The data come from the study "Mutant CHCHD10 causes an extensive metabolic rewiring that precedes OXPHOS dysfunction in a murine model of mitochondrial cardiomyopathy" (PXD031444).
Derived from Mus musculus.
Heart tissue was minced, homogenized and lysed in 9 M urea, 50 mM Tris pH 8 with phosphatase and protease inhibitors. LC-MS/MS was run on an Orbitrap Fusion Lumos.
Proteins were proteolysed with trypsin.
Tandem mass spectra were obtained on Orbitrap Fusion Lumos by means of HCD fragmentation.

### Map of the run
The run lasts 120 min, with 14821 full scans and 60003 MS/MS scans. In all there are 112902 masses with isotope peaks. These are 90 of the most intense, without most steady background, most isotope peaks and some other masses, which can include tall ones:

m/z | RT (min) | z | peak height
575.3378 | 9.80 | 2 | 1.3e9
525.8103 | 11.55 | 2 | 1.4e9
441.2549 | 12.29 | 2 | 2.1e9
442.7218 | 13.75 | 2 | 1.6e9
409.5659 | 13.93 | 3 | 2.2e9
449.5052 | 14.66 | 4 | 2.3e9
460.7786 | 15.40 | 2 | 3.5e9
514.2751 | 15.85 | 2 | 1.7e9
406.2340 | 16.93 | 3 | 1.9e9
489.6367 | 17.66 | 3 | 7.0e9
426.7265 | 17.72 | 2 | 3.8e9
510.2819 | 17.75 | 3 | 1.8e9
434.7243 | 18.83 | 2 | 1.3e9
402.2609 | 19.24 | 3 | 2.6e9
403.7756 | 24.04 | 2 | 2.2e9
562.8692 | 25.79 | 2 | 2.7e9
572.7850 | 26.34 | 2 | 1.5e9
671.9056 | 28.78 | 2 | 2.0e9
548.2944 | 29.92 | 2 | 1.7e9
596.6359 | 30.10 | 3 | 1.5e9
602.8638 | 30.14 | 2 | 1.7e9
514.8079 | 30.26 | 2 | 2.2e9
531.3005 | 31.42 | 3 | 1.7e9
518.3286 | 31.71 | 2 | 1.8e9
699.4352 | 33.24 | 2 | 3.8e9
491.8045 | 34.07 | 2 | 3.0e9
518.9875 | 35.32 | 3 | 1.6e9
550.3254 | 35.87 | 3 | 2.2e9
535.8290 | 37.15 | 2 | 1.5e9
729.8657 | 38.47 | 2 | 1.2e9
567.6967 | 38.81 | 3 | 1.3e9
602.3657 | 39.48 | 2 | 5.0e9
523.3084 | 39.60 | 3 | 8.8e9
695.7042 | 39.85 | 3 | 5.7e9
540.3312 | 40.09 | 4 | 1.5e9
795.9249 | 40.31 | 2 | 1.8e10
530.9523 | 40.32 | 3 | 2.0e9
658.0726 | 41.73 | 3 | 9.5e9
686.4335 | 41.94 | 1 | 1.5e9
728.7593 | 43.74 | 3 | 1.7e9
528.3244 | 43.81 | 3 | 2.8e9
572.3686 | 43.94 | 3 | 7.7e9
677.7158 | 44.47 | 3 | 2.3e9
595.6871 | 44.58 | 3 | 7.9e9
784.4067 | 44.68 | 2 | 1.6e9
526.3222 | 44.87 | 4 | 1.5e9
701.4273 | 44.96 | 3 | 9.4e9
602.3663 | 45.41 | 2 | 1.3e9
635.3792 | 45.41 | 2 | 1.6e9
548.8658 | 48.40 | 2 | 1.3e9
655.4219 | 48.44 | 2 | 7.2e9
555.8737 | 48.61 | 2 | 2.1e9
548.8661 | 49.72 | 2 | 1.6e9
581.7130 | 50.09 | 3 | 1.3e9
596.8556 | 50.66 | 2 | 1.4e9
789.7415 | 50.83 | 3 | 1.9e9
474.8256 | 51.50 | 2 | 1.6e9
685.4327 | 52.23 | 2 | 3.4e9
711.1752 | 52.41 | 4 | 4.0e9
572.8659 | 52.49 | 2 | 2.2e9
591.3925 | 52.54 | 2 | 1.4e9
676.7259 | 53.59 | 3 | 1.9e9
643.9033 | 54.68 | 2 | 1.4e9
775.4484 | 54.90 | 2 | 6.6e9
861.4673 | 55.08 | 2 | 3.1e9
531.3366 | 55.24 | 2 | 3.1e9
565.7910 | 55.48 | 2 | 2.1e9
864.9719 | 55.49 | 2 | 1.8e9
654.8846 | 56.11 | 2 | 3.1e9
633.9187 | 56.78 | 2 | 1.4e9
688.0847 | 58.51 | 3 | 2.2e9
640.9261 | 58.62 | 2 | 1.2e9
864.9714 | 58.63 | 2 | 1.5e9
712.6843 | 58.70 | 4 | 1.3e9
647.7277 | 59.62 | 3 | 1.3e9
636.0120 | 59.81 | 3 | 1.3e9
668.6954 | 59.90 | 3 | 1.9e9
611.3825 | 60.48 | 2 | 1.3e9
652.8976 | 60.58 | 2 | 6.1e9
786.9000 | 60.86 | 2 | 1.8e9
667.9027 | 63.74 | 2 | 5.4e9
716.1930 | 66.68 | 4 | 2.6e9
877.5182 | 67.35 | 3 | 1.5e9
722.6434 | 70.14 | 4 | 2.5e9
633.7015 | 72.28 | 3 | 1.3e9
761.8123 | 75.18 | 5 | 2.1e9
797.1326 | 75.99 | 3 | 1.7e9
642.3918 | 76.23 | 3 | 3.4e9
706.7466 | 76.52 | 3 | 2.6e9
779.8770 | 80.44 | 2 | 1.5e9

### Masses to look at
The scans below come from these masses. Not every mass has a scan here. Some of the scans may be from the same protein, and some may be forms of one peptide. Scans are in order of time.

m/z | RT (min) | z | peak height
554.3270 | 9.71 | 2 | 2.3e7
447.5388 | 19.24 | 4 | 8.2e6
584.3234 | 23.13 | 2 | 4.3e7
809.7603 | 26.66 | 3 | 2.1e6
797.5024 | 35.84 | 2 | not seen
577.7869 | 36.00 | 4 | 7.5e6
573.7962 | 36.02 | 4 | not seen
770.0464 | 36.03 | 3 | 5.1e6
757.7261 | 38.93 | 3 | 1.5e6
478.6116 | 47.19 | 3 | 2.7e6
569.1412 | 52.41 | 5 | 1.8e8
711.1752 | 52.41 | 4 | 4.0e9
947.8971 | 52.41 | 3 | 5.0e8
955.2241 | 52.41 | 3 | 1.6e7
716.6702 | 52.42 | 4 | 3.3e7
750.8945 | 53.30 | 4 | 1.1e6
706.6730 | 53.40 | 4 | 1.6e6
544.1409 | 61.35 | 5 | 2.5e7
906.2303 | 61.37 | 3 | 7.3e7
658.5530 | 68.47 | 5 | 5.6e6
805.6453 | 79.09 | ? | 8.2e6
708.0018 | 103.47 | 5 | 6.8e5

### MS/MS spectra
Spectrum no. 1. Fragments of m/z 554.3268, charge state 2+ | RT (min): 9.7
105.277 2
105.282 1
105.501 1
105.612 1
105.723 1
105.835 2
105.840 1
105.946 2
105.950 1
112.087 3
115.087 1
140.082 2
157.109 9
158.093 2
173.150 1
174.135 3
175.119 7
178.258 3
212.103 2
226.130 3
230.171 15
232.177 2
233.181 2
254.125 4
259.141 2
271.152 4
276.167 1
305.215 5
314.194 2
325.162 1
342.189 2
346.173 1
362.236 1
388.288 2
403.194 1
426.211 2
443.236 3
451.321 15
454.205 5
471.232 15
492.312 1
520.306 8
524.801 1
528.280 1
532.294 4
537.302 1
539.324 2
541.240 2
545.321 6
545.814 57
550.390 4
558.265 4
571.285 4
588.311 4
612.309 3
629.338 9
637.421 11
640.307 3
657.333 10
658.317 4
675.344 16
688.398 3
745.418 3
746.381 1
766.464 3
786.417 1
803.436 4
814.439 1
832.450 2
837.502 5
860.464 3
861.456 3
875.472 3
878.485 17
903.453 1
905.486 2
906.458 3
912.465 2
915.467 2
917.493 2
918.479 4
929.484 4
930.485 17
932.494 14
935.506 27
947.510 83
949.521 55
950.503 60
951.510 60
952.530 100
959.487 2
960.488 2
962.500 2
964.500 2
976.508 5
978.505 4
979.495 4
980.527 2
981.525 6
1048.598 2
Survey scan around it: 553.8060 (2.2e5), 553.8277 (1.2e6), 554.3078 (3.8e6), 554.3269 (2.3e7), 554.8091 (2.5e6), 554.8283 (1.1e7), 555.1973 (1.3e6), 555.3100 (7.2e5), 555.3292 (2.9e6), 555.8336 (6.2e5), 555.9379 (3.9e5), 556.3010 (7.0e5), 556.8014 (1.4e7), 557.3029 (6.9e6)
Peptide matches:
  RNAESVK(tmtpro) (60%)
Protein: Myosin-6 (Myh6, Q02566) (or a close relative), if the peptide is right
Fragment assignments: 112.087 imm. R-17; 254.125 b2-17; 271.152 b2; 305.215 intact tag; 314.194 a3; 325.162 b3-17; 342.189 b3; 443.236 a4; 451.321 y1; 454.205 b4-17; 471.232 b4; 541.240 b5-17; 545.321 precursor-18(2+); 545.814 precursor-17(2+); 550.390 y2; 558.265 b5; 629.338 a6; 637.421 y3; 640.307 b6-17; 657.333 b6; 766.464 y4; 837.502 y5

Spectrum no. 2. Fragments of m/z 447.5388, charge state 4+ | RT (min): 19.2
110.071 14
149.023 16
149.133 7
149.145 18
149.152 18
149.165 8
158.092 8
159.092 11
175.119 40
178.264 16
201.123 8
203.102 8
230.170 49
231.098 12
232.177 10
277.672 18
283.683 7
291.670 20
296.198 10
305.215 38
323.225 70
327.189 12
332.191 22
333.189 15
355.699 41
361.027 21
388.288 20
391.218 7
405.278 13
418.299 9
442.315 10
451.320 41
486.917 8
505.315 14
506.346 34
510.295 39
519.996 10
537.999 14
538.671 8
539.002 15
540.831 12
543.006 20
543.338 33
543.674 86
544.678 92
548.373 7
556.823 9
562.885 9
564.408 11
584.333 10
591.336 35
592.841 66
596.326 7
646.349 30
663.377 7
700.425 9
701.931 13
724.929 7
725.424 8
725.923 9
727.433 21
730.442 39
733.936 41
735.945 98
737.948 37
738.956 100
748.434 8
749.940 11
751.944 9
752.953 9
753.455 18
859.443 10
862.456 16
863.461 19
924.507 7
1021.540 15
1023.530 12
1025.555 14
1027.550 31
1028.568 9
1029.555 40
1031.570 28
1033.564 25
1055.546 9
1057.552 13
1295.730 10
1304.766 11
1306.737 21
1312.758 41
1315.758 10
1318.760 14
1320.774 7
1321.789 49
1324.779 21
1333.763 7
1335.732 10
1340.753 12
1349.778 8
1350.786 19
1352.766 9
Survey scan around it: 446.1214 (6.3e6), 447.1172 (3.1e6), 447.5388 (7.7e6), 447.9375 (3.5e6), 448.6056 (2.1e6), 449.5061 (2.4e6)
Peptide matches:
  (tmtpro)-SRDIGAK(tmtpro)K(tmtpro) (90%)
Protein: Myosin-6 (Myh6, Q02566)
Fragment assignments: 305.215 intact tag; 332.191 b3(2+); 442.315 y2(2+); 451.320 y1; 506.346 y4(2+); 562.885 y5(2+); 646.349 b3-17; 663.377 b3

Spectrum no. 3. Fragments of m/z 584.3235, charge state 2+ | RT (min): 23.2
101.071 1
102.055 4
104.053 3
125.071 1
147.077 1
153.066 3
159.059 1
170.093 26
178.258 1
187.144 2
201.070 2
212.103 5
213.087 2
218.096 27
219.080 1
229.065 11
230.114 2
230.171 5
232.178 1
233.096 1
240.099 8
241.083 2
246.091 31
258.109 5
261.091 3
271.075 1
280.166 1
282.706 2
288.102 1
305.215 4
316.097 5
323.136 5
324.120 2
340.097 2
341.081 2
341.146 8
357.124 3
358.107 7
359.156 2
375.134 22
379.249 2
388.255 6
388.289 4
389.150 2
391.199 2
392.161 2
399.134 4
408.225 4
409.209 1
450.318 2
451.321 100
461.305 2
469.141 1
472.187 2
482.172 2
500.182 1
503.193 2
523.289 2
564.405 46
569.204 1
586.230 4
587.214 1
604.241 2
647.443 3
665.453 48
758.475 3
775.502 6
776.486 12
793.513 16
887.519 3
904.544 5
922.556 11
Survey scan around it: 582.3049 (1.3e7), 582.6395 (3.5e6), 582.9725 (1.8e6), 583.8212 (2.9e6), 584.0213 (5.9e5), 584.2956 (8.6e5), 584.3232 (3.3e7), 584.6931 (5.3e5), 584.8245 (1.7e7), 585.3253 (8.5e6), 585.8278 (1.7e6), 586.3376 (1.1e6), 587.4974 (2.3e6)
Peptide matches:
  NMEQTIK(tmtpro) (98%)
Protein: Myosin-6 (Myh6, Q02566) (or a close relative)
Fragment assignments: 101.071 imm. Q; 102.055 imm. E; 104.053 imm. M; 212.103 QT-18 internal; 218.096 a2; 229.065 b2-17; 230.114 QT internal; 233.096 ME-28 internal; 240.099 EQ-18 internal; 246.091 b2; 258.109 EQ internal; 261.091 ME internal; 305.215 intact tag; 341.146 EQT-18 internal; 357.124 b3-18; 358.107 b3-17; 359.156 EQT internal; 375.134 b3; 388.255 y4-18(2+); 389.150 MEQ internal; 451.321 y1; 503.193 b4; 564.405 y2; 586.230 b5-18; 587.214 b5-17; 604.241 b5; 647.443 y3-18; 665.453 y3; 775.502 y4-18; 776.486 y4-17; 793.513 y4; 904.544 y5-18; 922.556 y5

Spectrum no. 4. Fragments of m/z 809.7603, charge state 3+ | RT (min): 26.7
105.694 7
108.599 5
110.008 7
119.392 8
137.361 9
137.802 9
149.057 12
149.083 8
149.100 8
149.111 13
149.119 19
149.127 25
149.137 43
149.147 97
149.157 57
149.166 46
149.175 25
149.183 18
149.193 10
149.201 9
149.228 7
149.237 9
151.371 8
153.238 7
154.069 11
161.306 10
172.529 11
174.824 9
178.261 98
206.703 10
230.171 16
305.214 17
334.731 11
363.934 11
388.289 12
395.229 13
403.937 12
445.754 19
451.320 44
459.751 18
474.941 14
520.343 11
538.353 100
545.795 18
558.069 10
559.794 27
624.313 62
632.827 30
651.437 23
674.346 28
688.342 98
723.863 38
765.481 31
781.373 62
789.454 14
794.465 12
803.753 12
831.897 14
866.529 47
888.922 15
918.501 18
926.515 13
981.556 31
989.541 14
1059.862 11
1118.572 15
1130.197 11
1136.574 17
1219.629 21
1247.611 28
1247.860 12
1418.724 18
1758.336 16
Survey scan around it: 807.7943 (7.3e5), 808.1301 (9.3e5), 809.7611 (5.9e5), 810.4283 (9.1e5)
Peptide matches:
  (tmtpro)-RQAEEAEEQAN(deam)TNLSK(tmtpro) (99%)
Protein: Myosin-6 (Myh6, Q02566) (or a close relative)
Fragment assignments: 305.214 intact tag; 395.229 b4(2+); 451.320 y1; 459.751 b5(2+); 520.343 y2-18; 538.353 y2; 559.794 b7(2+); 624.313 b8(2+); 651.437 y3; 688.342 b9(2+); 723.863 b10(2+); 765.481 y4; 781.373 b11(2+); 789.454 b4; 803.753 precursor-18(3+); 831.897 b12(2+); 866.529 y5; 888.922 b13(2+); 918.501 b5; 981.556 y6; 989.541 b6; 1118.572 b7; 1219.629 a8; 1247.611 b8

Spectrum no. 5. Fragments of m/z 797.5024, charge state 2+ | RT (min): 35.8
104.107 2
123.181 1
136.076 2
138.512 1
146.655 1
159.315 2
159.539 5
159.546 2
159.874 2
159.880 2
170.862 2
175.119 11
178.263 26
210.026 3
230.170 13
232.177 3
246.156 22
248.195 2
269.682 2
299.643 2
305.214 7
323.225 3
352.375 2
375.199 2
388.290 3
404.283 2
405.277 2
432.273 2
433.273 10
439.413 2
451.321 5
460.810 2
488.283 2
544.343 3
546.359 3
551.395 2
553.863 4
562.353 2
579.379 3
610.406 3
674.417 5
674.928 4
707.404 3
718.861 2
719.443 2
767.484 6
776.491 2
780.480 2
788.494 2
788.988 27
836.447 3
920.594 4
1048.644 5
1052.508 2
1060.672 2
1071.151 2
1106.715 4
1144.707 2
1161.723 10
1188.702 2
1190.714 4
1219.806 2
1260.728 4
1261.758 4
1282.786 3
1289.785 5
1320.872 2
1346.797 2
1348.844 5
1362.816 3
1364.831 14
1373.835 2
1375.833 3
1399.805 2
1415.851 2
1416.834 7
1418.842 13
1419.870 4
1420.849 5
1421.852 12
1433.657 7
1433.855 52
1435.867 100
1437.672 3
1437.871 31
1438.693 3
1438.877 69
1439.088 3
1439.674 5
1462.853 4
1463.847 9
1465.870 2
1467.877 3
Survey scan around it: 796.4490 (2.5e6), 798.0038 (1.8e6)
Peptide matches:
  (tmtpro)-QIQK(tmtpro)LEAR (50%)
  (tmtpro)-QLQK(tmtpro)LEAR (50%)
I/L variants: identical fragment masses.
Protein: Myosin-6 (Myh6, Q02566) (or a close relative)
Fragment assignments for the first candidate: 175.119 y1; 246.156 y2; 305.214 intact tag; 375.199 y3; 405.277 a1; 433.273 b1; 488.283 y4; 546.359 b2; 553.863 b4(2+); 610.406 b5(2+); 674.417 b3; 674.928 b6(2+); 788.494 precursor-18(2+); 788.988 precursor-17(2+); 920.594 y5; 1048.644 y6; 1106.715 b4; 1144.707 y7-17; 1161.723 y7; 1219.806 b5; 1348.844 b6; 1419.870 b7

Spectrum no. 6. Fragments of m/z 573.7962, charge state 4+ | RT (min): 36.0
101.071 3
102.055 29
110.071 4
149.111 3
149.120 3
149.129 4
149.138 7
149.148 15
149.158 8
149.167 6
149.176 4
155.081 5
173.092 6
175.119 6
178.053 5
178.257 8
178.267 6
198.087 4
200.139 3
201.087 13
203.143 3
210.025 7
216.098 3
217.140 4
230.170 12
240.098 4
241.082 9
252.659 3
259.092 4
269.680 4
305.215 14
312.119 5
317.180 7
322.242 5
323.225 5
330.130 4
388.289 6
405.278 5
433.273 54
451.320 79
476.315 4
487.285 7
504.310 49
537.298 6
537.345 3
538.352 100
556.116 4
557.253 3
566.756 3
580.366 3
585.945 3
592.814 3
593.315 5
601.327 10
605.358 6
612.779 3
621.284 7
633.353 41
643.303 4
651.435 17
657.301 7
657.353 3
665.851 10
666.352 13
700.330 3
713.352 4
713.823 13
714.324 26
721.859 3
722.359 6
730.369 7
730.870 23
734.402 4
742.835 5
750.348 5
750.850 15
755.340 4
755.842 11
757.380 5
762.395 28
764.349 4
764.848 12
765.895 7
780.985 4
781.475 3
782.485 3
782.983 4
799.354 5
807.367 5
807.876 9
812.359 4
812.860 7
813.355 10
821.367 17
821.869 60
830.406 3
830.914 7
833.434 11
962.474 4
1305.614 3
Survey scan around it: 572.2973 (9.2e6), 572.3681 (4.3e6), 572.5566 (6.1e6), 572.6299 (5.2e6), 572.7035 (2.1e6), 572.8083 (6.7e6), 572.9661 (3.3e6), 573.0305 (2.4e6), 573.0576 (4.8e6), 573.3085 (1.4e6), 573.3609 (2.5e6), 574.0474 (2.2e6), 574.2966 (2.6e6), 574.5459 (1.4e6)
Peptide matches: no confident match

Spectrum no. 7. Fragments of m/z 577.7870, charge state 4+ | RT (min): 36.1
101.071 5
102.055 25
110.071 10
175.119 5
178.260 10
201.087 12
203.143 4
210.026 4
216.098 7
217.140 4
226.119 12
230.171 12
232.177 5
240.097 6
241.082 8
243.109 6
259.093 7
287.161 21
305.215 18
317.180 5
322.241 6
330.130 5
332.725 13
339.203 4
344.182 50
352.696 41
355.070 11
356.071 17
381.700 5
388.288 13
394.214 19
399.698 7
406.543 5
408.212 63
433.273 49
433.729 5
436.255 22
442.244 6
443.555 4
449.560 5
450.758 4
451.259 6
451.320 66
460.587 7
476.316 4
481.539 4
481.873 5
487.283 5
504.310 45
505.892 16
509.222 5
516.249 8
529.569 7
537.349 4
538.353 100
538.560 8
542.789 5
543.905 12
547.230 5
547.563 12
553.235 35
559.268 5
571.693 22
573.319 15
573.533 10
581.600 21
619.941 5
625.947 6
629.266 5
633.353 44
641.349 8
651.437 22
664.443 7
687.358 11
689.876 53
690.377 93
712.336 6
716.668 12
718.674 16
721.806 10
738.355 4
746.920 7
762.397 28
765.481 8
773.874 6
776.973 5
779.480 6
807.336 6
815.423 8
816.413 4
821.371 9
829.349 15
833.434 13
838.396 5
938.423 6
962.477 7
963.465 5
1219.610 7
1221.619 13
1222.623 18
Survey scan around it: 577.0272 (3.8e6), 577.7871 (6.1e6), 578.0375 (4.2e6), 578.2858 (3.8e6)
Compared with scan 4, the neutral mass is about 119.14 Da lighter. The peaks in common include scan 4's y1, y2, y3 and y4.
Peptide matches:
  (tmtpro)-QAEEAEEQANTNLSK(tmtpro), carrying a calcium ion in place of two protons (+37.947 Da) at an undetermined site (90%)
Protein: Myosin-6 (Myh6, Q02566) (or a close relative)
Fragment assignments: 101.071 imm. Q; 102.055 imm. E; 305.215 intact tag; 330.130 AEE internal; 433.273 b1; 451.320 y1; 476.316 a2; 487.283 b2-17; 504.310 b2; 538.353 y2; 573.533 precursor-17(4+); 633.353 b3; 651.437 y3; 738.355 y10(2+); 762.397 b4; 765.481 y4; 773.874 y11(2+); 815.423 b5-18; 816.413 b5-17; 833.434 b5; 838.396 y12(2+); 962.477 b6

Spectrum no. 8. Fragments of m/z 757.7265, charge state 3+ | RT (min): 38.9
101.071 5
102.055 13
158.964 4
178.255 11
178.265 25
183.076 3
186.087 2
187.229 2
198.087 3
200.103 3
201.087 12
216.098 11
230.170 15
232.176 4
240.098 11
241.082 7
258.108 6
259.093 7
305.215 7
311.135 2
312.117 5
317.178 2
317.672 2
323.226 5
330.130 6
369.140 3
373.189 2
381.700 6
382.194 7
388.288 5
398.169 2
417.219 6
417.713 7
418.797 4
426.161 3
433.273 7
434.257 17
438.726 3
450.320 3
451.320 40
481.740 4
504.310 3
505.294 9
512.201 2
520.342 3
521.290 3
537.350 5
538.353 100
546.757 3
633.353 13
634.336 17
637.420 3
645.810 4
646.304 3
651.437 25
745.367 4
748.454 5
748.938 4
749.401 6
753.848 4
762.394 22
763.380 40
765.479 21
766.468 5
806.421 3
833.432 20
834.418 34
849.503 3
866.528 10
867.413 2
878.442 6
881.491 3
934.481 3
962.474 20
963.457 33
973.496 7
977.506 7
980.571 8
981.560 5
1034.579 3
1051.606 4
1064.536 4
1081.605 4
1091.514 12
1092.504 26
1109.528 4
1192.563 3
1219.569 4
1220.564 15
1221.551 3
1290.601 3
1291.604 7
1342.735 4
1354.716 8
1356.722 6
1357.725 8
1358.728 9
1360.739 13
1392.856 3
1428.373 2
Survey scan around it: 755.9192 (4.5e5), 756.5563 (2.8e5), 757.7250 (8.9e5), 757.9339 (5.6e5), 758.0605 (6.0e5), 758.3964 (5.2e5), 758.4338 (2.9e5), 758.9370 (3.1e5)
Compared with scan 4, this peptide measures about 156.10 Da lighter. The peaks in common include that scan's y1, y2, y3, y4 and y5.
Peptide matches:
  (tmtpro)-Q(deam)AEEAEEQANTNLSK(tmtpro) (95%)
Protein: Myosin-6 (Myh6, Q02566) (or a close relative)
Fragment assignments: 101.071 imm. Q; 102.055 imm. E; 183.076 AE-18 internal; 186.087 AN internal; 198.087 NT-18 internal; 200.103 QA internal; 201.087 AE internal; 216.098 NT internal; 240.098 EQ-18 internal; 241.082 EE-18 internal; 258.108 EQ internal; 259.093 EE internal; 305.215 intact tag; 312.117 AEE-18 internal; 330.130 AEE internal; 434.257 b1; 451.320 y1; 505.294 b2; 520.342 y2-18; 538.353 y2; 634.336 b3; 651.437 y3; 745.367 b4-18; 748.454 y4-17; 763.380 b4; 765.479 y4; 806.421 a5; 834.418 b5; 849.503 y5-17; 866.528 y5; 963.457 b6; 980.571 y6; 1034.579 y7-17; 1051.606 y7; 1092.504 b7; 1192.563 a8; 1220.564 b8; 1291.604 b9

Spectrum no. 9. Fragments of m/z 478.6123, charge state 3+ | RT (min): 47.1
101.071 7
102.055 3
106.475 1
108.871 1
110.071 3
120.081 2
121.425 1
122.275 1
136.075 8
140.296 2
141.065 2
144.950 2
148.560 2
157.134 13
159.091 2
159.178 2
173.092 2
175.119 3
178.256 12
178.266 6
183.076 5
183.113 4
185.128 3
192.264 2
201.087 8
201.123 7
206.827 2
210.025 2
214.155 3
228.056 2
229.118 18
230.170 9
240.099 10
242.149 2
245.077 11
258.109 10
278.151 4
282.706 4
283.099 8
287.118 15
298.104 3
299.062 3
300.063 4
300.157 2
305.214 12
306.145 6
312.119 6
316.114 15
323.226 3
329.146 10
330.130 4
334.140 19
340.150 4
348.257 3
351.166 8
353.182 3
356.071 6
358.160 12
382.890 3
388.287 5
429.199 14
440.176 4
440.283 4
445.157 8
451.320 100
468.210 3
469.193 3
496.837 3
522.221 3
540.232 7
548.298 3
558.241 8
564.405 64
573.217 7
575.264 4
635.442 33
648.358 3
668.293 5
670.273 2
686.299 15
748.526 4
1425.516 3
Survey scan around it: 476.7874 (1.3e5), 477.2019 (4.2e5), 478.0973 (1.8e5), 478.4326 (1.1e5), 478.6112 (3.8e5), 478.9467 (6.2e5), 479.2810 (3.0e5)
Peptide matches:
  LDEAEQLALK(tmtpro) (50%)
  LDEAEQIALK(tmtpro) (50%)
I/L variants: identical fragment masses.
Protein: Myosin-6 (Myh6, Q02566) (or a close relative)
Fragment assignments for the first candidate: 101.071 imm. Q; 102.055 imm. E; 157.134 LA-28 internal; 173.092 EA-28 internal; 183.076 EA-18 internal; 185.128 LA internal; 201.087 EA internal; 201.123 a2; 214.155 QL-28 internal; 229.118 b2; 240.099 EQ-18 internal; 242.149 QL internal; 245.077 DE internal; 258.109 EQ internal; 282.706 y2(2+); 298.104 DEA-18 internal; 305.214 intact tag; 312.119 EAE-18 internal; 316.114 DEA internal; 329.146 AEQ internal; 330.130 EAE internal; 340.150 b3-18; 358.160 b3; 429.199 b4; 445.157 DEAE internal; 451.320 y1; 540.232 b5-18; 558.241 b5; 564.405 y2; 635.442 y3; 668.293 b6-18; 686.299 b6; 748.526 y4

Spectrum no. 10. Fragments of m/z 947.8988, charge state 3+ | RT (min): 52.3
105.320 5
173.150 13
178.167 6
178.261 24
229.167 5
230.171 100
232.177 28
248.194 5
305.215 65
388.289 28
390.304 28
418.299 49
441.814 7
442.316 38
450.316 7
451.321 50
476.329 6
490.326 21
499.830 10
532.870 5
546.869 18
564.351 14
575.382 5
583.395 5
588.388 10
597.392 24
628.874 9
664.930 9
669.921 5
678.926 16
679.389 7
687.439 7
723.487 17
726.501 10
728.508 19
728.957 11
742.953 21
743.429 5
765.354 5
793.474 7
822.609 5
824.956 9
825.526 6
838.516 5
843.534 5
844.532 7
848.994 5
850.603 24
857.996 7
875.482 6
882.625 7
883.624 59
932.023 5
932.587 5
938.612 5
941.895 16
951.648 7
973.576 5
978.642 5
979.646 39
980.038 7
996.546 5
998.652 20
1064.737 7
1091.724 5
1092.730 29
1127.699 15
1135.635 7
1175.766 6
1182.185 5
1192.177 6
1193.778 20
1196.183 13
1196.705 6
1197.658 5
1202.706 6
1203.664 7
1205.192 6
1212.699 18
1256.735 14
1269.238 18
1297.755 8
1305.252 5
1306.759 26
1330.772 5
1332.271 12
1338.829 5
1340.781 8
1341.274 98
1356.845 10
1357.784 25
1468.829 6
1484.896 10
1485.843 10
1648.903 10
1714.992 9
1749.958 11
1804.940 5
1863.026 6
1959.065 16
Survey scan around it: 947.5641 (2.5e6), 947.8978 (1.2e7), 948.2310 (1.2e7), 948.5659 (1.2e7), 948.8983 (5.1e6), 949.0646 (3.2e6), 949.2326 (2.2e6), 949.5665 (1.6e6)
Peptide matches:
  (tmtpro)-IK(tmtpro)ELTYQTEEDK(tmtpro)K(tmtpro) (99%)
Protein: Myosin-6 (Myh6, Q02566)
Fragment assignments: 305.215 intact tag; 390.304 a1; 418.299 b1; 442.316 y2(2+); 451.321 y1; 490.326 b3(2+); 499.830 y3(2+); 546.869 b4(2+); 564.351 y4(2+); 588.388 b5-18(2+); 597.392 b5(2+); 628.874 y5(2+); 669.921 b6-18(2+); 678.926 b6(2+); 679.389 y6(2+); 742.953 b7(2+); 743.429 y7(2+); 793.474 b8(2+); 822.609 a2; 824.956 y8(2+); 848.994 b9-18(2+); 850.603 b2; 857.996 b9(2+); 875.482 y9(2+); 883.624 y2; 932.023 y10(2+); 941.895 precursor-18(3+); 951.648 a3; 979.646 b3; 980.038 b11(2+); 996.546 y11(2+); 998.652 y3; 1064.737 a4; 1092.730 b4; 1127.699 y4; 1175.766 b5-18; 1193.778 b5; 1196.183 b12(2+); 1212.699 y12(2+); 1256.735 y5; 1338.829 b6-18; 1356.845 b6; 1357.784 y6; 1468.829 y7-17; 1484.896 b7; 1485.843 y7; 1648.903 y8; 1714.992 b9; 1749.958 y9; 1863.026 y10; 1959.065 b11

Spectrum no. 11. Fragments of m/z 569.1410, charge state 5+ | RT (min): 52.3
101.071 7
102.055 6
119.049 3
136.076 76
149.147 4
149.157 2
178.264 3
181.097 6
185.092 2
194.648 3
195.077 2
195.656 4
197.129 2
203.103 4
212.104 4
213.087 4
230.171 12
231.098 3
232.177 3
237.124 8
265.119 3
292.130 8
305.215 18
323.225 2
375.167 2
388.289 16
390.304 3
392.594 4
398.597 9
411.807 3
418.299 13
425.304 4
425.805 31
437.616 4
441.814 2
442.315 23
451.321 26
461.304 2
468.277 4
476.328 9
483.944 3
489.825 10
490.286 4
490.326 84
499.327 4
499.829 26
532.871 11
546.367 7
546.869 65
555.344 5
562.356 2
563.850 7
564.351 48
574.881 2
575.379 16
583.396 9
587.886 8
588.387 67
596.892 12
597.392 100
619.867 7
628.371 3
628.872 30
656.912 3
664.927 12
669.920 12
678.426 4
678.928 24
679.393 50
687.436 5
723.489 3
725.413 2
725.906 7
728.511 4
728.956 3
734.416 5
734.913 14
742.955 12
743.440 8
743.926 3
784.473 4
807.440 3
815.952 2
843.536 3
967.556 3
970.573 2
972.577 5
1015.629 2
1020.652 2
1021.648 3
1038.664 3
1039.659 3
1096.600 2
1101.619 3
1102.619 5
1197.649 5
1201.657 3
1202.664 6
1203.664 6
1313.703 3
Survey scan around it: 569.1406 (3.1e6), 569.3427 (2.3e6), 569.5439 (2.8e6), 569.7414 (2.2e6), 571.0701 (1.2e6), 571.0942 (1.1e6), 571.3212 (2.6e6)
The same neutral mass as scan 10, at another charge and at about the same time. Recurring here: scan 10's b6(2+), b7(2+), y1, y2(2+), y3(2+), y4(2+), y5(2+) and y6(2+).
Peptide matches:
  (tmtpro)-IK(tmtpro)ELTYQTEEDK(tmtpro)K(tmtpro) (99%)
Protein: Myosin-6 (Myh6, Q02566)
Fragment assignments: 101.071 imm. Q; 102.055 imm. E; 136.076 imm. Y; 203.103 TE-28 internal; 213.087 TE-18 internal; 231.098 TE internal; 237.124 TY-28 internal; 265.119 TY internal; 292.130 YQ internal; 305.215 intact tag; 390.304 a1; 418.299 b1; 425.805 b2(2+); 442.315 y2(2+); 451.321 y1; 490.326 b3(2+); 499.829 y3(2+); 546.869 b4(2+); 555.344 y4-18(2+); 562.356 K(tmtpro)E internal; 564.351 y4(2+); 588.387 b5-18(2+); 597.392 b5(2+); 619.867 y5-18(2+); 628.872 y5(2+); 669.920 b6-18(2+); 678.928 b6(2+); 679.393 y6(2+); 734.416 y7-18(2+); 734.913 y7-17(2+); 742.955 b7(2+); 784.473 b8-18(2+); 815.952 y8-18(2+)

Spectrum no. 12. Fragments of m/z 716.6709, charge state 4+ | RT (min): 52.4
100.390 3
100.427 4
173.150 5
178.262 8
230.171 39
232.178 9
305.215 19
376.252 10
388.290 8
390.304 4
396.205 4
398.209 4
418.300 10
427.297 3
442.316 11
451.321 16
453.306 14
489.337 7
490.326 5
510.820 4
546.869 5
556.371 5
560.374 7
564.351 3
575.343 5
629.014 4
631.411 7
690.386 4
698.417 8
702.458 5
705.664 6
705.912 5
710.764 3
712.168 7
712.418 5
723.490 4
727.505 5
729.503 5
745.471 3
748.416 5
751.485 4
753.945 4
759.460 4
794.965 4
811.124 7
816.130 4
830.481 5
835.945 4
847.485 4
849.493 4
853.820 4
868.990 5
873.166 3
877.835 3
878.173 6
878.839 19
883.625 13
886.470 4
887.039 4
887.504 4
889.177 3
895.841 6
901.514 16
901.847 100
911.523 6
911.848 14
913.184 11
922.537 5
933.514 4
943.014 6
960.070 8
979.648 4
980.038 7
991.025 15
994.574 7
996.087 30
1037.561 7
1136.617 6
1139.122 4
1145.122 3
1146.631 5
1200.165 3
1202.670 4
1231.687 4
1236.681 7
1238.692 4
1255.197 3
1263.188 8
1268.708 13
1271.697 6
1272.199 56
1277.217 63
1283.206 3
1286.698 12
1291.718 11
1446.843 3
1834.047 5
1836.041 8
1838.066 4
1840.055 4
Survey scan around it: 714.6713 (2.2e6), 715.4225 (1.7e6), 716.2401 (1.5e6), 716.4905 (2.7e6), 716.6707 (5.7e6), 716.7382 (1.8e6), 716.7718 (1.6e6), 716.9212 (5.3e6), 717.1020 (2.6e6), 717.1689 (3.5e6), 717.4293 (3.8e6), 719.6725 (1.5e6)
Compared with scan 10, the neutral mass is about 21.98 Da heavier. Shared peaks include that scan's b1, b3, b3(2+), b4(2+), y1, y2, y2(2+) and y4(2+). Moved by the same mass, divided by the ion's charge: that scan's b9(2+) to 868.990, b11(2+) to 991.025, y6(2+) to 690.386, y8(2+) to 835.945, y9(2+) to 886.470.
Peptide matches:
  (tmtpro)-IK(tmtpro)ELTYQTEEDK(tmtpro)K(tmtpro) plus a sodium ion in place of a proton (+21.982 Da), site not determined (90%)
Protein: Myosin-6 (Myh6, Q02566)
Fragment assignments: 305.215 intact tag; 390.304 a1; 418.300 b1; 442.316 y2(2+); 451.321 y1; 490.326 b3(2+); 546.869 b4(2+); 564.351 y4(2+); 629.014 y10(3+); 690.386 y6(2+); 712.168 precursor-18(4+); 712.418 precursor-17(4+); 816.130 y12(3+); 835.945 y8(2+); 868.990 b9(2+); 883.625 y2; 886.470 y9(2+); 933.514 b10(2+); 943.014 y10(2+); 979.648 b3; 991.025 b11(2+)

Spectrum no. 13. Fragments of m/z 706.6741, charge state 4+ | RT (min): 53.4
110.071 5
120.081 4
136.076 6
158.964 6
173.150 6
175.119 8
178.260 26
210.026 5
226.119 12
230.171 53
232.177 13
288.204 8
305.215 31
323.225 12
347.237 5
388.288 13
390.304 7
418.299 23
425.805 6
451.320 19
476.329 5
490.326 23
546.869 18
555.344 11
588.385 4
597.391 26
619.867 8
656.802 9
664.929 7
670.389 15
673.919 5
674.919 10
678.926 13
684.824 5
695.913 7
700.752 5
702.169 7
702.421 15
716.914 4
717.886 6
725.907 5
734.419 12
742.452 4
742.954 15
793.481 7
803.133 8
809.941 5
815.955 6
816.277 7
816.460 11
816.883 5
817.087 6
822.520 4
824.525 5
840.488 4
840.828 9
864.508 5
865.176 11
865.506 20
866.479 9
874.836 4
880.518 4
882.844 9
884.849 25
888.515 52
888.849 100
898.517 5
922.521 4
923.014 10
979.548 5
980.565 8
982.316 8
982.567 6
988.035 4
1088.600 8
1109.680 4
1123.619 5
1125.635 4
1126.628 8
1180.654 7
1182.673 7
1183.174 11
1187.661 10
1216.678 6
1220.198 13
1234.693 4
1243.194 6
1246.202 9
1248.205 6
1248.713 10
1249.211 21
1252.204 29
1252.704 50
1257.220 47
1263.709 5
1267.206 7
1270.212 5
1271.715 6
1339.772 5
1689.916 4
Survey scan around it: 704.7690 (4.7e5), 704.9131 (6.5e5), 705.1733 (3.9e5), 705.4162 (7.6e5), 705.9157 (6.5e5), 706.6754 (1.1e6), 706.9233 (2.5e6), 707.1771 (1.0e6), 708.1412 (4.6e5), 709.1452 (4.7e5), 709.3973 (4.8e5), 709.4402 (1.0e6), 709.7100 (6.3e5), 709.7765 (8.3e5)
Against scan 11, the neutral mass is about 18.00 Da lighter. Recurring here: that scan's b1, b2(2+), b3(2+), b4(2+), b5(2+), b6(2+), b7(2+) and y1. Moved by the same mass, divided by the ion's charge: scan 11's y4(2+) to 555.344, y5(2+) to 619.867, y6(2+) to 670.389.
Peptide matches:
  (tmtpro)-IK(tmtpro)ELTYQTEED(-h2o)K(tmtpro)K(tmtpro) (70%)
  (tmtpro)-IK(tmtpro)ELTYQTEE(-h2o)DK(tmtpro)K(tmtpro) (15%)
The doubt is over which residue is modified.
Protein: Myosin-6 (Myh6, Q02566)
Fragment assignments for the first candidate: 136.076 imm. Y; 305.215 intact tag; 390.304 a1; 418.299 b1; 425.805 b2(2+); 451.320 y1; 490.326 b3(2+); 546.869 b4(2+); 555.344 y4(2+); 588.385 b5-18(2+); 597.391 b5(2+); 619.867 y5(2+); 670.389 y6(2+); 678.926 b6(2+); 702.169 precursor-18(4+); 702.421 precursor-17(4+); 725.907 y7-17(2+); 734.419 y7(2+); 742.954 b7(2+); 793.481 b8(2+); 815.955 y8(2+); 816.460 y8(2+) M+1; 866.479 y9(2+); 922.521 b10(2+); 923.014 y10(2+); 1109.680 y4; 1339.772 y6

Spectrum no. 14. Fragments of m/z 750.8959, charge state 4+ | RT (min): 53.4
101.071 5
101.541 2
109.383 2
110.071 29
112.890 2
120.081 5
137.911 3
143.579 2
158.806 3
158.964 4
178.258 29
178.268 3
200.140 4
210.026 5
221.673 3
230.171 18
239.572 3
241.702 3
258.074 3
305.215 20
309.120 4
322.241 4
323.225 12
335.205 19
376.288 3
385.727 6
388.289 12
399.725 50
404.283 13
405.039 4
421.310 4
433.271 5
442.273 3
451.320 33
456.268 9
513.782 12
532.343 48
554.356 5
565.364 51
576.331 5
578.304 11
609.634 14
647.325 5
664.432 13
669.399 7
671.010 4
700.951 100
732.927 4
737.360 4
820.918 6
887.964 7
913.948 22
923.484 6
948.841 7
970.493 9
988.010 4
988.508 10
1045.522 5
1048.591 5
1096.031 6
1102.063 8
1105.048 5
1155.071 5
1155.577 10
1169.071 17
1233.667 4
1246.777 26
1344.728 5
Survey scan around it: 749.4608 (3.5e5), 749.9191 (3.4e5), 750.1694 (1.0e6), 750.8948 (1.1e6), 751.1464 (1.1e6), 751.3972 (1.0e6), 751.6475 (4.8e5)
Peptide matches:
  (tmtpro)-VQHELDEAEERADIAES(-h2o)QVNK(tmtpro) (45%)
  (tmtpro)-VQHELDEAEERADIAE(-h2o)SQVNK(tmtpro) (45%)
The doubt is over which residue is modified.
Protein: Myosin-6 (Myh6, Q02566) (or a close relative)
Fragment assignments for the first candidate: 101.071 imm. Q; 110.071 imm. H; 305.215 intact tag; 335.205 b3(2+); 376.288 a1; 399.725 b4(2+); 404.283 b1; 451.320 y1; 456.268 b5(2+); 513.782 b6(2+); 532.343 b2; 565.364 y2; 578.304 b7(2+); 609.634 b13(3+); 647.325 b14(3+); 664.432 y3; 669.399 b3; 671.010 b15(3+); 820.918 b11(2+); 887.964 y13(2+); 913.948 b13(2+); 923.484 y14(2+); 970.493 b14(2+); 988.010 y15(2+); 988.508 y15(2+) M+1; 1045.522 y16(2+); 1096.031 b17-18(2+); 1102.063 y17(2+); 1105.048 b17(2+); 1169.071 b18(2+)

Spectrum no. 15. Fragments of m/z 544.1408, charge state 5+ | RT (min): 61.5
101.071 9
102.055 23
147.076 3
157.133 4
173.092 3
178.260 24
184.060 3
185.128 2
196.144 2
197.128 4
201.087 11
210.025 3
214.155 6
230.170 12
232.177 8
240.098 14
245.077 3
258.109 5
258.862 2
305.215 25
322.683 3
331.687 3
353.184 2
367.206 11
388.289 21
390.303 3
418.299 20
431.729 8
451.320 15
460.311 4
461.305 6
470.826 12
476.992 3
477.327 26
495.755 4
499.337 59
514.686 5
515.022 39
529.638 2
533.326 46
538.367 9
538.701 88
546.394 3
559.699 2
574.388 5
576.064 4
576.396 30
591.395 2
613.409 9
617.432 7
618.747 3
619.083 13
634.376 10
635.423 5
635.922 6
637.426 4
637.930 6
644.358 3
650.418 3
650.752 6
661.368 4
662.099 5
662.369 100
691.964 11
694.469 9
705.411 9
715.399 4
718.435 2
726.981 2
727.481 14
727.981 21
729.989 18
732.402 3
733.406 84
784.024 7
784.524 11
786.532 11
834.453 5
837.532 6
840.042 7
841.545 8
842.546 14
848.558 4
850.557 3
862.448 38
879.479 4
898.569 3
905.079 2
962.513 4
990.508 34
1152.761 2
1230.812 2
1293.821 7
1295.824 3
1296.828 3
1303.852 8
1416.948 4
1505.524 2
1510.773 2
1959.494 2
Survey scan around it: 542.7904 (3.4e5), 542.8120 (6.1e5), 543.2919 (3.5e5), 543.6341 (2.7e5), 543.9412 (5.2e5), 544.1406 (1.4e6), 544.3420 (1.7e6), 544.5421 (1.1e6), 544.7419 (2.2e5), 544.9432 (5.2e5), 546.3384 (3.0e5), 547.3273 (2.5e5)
Peptide matches:
  (tmtpro)-LDEAEQLALK(tmtpro)GGK(tmtpro)K(tmtpro) (50%)
  (tmtpro)-LDEAEQIALK(tmtpro)GGK(tmtpro)K(tmtpro) (50%)
I/L variants: identical fragment masses.
Protein: Myosin-6 (Myh6, Q02566) (or a close relative)
Fragment assignments for the first candidate: 101.071 imm. Q; 102.055 imm. E; 157.133 LA-28 internal; 173.092 EA-28 internal; 185.128 LA internal; 201.087 EA internal; 240.098 EQ-18 internal; 245.077 DE internal; 258.109 EQ internal; 305.215 intact tag; 390.303 a1; 418.299 b1; 451.320 y1; 470.826 y3(2+); 477.327 y5(3+); 499.337 y4(2+); 515.022 y6(3+); 533.326 b2; 538.701 y7(3+); 546.394 LK(tmtpro) internal; 576.396 y8(3+); 617.432 ALK(tmtpro) internal; 619.083 y9(3+); 634.376 a3; 644.358 b3-18; 662.099 y10(3+); 662.369 b3; 705.411 a4; 715.399 b4-18; 733.406 b4; 834.453 a5; 862.448 b5; 962.513 a6; 990.508 b6

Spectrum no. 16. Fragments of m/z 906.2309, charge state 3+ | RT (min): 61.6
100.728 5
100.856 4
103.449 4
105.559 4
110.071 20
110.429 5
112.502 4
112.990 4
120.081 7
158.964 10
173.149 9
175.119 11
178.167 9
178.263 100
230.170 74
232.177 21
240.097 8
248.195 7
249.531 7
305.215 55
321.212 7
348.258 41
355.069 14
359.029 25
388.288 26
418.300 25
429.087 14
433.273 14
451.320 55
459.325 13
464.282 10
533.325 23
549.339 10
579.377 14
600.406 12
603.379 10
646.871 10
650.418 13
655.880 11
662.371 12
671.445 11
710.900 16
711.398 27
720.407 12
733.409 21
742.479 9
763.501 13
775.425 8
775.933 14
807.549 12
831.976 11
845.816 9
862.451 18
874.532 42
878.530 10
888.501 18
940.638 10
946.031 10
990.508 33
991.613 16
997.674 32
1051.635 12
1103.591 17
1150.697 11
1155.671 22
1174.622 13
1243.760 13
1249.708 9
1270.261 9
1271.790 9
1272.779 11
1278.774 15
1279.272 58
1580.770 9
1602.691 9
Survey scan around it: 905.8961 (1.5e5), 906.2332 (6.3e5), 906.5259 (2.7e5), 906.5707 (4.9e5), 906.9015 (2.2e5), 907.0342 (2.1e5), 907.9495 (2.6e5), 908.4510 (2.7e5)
Peptide matches:
  (tmtpro)-LDEAEQLALK(tmtpro)GGK(tmtpro)K(tmtpro) (50%)
  (tmtpro)-LDEAEQIALK(tmtpro)GGK(tmtpro)K(tmtpro) (50%)
I/L variants: identical fragment masses.
Protein: Myosin-6 (Myh6, Q02566) (or a close relative)
Fragment assignments for the first candidate: 305.215 intact tag; 418.300 b1; 451.320 y1; 533.325 b2; 662.371 b3; 733.409 b4; 807.549 y7(2+); 862.451 b5; 940.638 y3; 990.508 b6; 997.674 y4; 1103.591 b7; 1174.622 b8

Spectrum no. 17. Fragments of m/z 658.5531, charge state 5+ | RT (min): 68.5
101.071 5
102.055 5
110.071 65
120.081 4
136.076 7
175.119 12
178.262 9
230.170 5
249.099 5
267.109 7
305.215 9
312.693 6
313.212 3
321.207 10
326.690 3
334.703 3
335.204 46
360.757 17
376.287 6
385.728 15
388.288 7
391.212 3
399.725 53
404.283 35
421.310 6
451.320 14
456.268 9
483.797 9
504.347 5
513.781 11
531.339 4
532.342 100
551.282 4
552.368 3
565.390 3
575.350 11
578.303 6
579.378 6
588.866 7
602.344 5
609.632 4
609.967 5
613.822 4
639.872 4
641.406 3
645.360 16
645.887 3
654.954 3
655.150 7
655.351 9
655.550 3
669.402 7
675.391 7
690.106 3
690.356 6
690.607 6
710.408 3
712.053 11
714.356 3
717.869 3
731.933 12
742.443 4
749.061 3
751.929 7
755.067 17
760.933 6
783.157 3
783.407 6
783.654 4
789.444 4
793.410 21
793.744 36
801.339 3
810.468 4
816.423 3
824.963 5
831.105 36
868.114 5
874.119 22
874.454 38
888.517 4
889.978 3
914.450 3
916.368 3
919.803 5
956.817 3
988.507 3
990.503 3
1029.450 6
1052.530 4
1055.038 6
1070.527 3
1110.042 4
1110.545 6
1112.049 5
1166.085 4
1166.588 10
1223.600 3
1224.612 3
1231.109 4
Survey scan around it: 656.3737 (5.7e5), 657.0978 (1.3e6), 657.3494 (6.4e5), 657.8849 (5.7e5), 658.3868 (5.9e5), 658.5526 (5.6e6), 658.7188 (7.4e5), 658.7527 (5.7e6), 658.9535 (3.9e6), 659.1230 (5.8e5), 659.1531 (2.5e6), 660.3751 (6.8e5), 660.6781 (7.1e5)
Peptide matches:
  (tmtpro)-VQHELDEAEERADIAESQVN(deam)K(tmtpro)LR (90%)
  (tmtpro)-VQHELDEAEERADIAESQ(deam)VNK(tmtpro)LR (10%)
The doubt is over which residue is modified.
Protein: Myosin-6 (Myh6, Q02566) (or a close relative)
Fragment assignments for the first candidate: 101.071 imm. Q; 102.055 imm. E; 110.071 imm. H; 175.119 y1; 249.099 HE-18 internal; 267.109 HE internal; 305.215 intact tag; 326.690 b3-17(2+); 335.204 b3(2+); 360.757 y3(2+); 376.287 a1; 391.212 b4-17(2+); 399.725 b4(2+); 404.283 b1; 456.268 b5(2+); 504.347 a2; 513.781 b6(2+); 532.342 b2; 575.350 y7(2+); 578.303 b7(2+); 602.344 y13(3+); 609.632 b13(3+); 609.967 b13(3+) M+1; 613.822 b8(2+); 639.872 y8(2+); 641.406 a3; 645.360 y14(3+); 654.954 precursor-18(5+); 655.150 precursor-17(5+); 655.351 precursor-17(5+) M+1; 655.550 precursor-17(5+) M+2; 669.402 b3; 675.391 y9(2+); 712.053 y16(3+); 731.933 y10(2+); 755.067 y17(3+); 789.444 y11(2+); 793.410 y18(3+); 793.744 y18(3+) M+1; 824.963 y12(2+); 831.105 y19(3+); 874.119 y20(3+); 874.454 y20(3+) M+1; 919.803 y21(3+); 1070.527 b16(2+)

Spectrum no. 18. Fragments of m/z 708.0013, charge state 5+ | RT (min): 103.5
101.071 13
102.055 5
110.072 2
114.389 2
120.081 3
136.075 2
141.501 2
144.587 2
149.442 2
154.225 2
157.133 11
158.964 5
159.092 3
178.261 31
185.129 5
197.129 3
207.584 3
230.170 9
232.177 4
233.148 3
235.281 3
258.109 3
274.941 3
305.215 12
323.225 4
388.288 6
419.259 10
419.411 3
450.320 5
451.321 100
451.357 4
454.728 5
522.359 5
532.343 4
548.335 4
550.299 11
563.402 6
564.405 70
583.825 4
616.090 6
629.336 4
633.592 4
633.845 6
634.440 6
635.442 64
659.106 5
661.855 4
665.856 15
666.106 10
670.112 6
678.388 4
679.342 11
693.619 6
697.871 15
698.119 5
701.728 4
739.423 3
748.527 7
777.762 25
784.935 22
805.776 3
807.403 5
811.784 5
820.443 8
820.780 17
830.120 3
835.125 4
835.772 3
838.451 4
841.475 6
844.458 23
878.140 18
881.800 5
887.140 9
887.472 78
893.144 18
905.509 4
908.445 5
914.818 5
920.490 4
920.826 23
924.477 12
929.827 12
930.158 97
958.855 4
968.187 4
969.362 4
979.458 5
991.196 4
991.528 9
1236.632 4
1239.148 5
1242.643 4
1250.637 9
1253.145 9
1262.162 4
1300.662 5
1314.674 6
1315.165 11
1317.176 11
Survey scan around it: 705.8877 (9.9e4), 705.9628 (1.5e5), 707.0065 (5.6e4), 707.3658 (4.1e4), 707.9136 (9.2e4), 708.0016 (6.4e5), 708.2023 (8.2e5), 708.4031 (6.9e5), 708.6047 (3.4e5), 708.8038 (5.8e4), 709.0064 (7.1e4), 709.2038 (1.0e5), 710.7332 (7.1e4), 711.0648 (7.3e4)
Peptide matches:
  (tmtpro)-NMEQTIK(tmtpro)DLQHRLDEAEQIALK(tmtpro) (99%)
Protein: Myosin-6 (Myh6, Q02566) (or a close relative)
Fragment assignments: 101.071 imm. Q; 102.055 imm. E; 110.072 imm. H; 157.133 IA-28 internal; 185.129 IA internal; 258.109 EQ internal; 305.215 intact tag; 419.259 b1; 451.321 y1; 548.335 K(tmtpro)D internal; 550.299 b2; 564.405 y2; 635.442 y3; 679.342 b3; 701.728 b12(3+); 739.423 b13(3+); 748.527 y4; 777.762 b14(3+); 784.935 b8(2+); 807.403 b4; 820.780 b15(3+); 841.475 b9(2+); 844.458 b16(3+); 887.472 b17(3+); 905.509 b10(2+); 908.445 b5; 930.158 b18(3+); 991.528 b20(3+)

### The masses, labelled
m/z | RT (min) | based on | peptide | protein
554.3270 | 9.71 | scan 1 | RNAESVK(tmtpro) (uncertain) | Myh6 (or a close relative), if the peptide is right
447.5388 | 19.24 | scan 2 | (tmtpro)-SRDIGAK(tmtpro)K(tmtpro) | Myh6
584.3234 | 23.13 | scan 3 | NMEQTIK(tmtpro) | Myh6 (or a close relative)
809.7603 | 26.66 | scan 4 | (tmtpro)-RQAEEAEEQAN(deam)TNLSK(tmtpro) | Myh6 (or a close relative)
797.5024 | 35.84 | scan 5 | (tmtpro)-QIQK(tmtpro)LEAR (I or L uncertain) | Myh6 (or a close relative)
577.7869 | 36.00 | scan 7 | (tmtpro)-QAEEAEEQANTNLSK(tmtpro), carrying a calcium ion in place of two protons (+37.947 Da) at an undetermined site | Myh6 (or a close relative)
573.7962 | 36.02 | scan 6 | not assigned | -
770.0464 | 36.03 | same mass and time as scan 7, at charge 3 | (tmtpro)-QAEEAEEQANTNLSK(tmtpro) and a calcium ion in place of two protons (+37.947 Da), position not fixed by the fragments | Myh6 (or a close relative)
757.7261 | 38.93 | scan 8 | (tmtpro)-Q(deam)AEEAEEQANTNLSK(tmtpro) | Myh6 (or a close relative)
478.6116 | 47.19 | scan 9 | LDEAEQLALK(tmtpro) (I or L uncertain) | Myh6 (or a close relative)
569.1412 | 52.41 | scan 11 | (tmtpro)-IK(tmtpro)ELTYQTEEDK(tmtpro)K(tmtpro) | Myh6
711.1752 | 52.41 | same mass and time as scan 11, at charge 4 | (tmtpro)-IK(tmtpro)ELTYQTEEDK(tmtpro)K(tmtpro) | Myh6
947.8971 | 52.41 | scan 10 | (tmtpro)-IK(tmtpro)ELTYQTEEDK(tmtpro)K(tmtpro) | Myh6
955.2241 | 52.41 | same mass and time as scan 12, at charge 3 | (tmtpro)-IK(tmtpro)ELTYQTEEDK(tmtpro)K(tmtpro) plus a sodium ion in place of a proton (+21.982 Da), site not determined | Myh6
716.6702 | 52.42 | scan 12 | (tmtpro)-IK(tmtpro)ELTYQTEEDK(tmtpro)K(tmtpro) and a sodium ion in place of a proton (+21.982 Da), position not fixed by the fragments | Myh6
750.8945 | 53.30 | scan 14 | (tmtpro)-VQHELDEAEERADIAES(-h2o)QVNK(tmtpro) (site uncertain) | Myh6 (or a close relative)
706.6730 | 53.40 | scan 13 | (tmtpro)-IK(tmtpro)ELTYQTEED(-h2o)K(tmtpro)K(tmtpro) (site uncertain) | Myh6
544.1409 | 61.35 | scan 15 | (tmtpro)-LDEAEQLALK(tmtpro)GGK(tmtpro)K(tmtpro) (I or L uncertain) | Myh6 (or a close relative)
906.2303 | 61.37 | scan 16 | (tmtpro)-LDEAEQLALK(tmtpro)GGK(tmtpro)K(tmtpro) (I or L uncertain) | Myh6 (or a close relative)
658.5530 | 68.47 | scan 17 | (tmtpro)-VQHELDEAEERADIAESQVN(deam)K(tmtpro)LR (site uncertain) | Myh6 (or a close relative)
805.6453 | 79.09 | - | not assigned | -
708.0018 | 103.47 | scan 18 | (tmtpro)-NMEQTIK(tmtpro)DLQHRLDEAEQIALK(tmtpro) | Myh6 (or a close relative)

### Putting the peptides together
- Scans 2, 3, 4, 5, 7, 8, 9, 10, 11, 12, 13, 14, 15, 16, 17 and 18: 11 peptides of Myosin-6 (Myh6, Q02566). These scans cover residues 1787-1820, 1849-1861, 1882-1897, 1901-1923 and 1926-1933 of its 1938 residues. 9 of the peptides could also come from a close relative. Scan 1 may belong here too.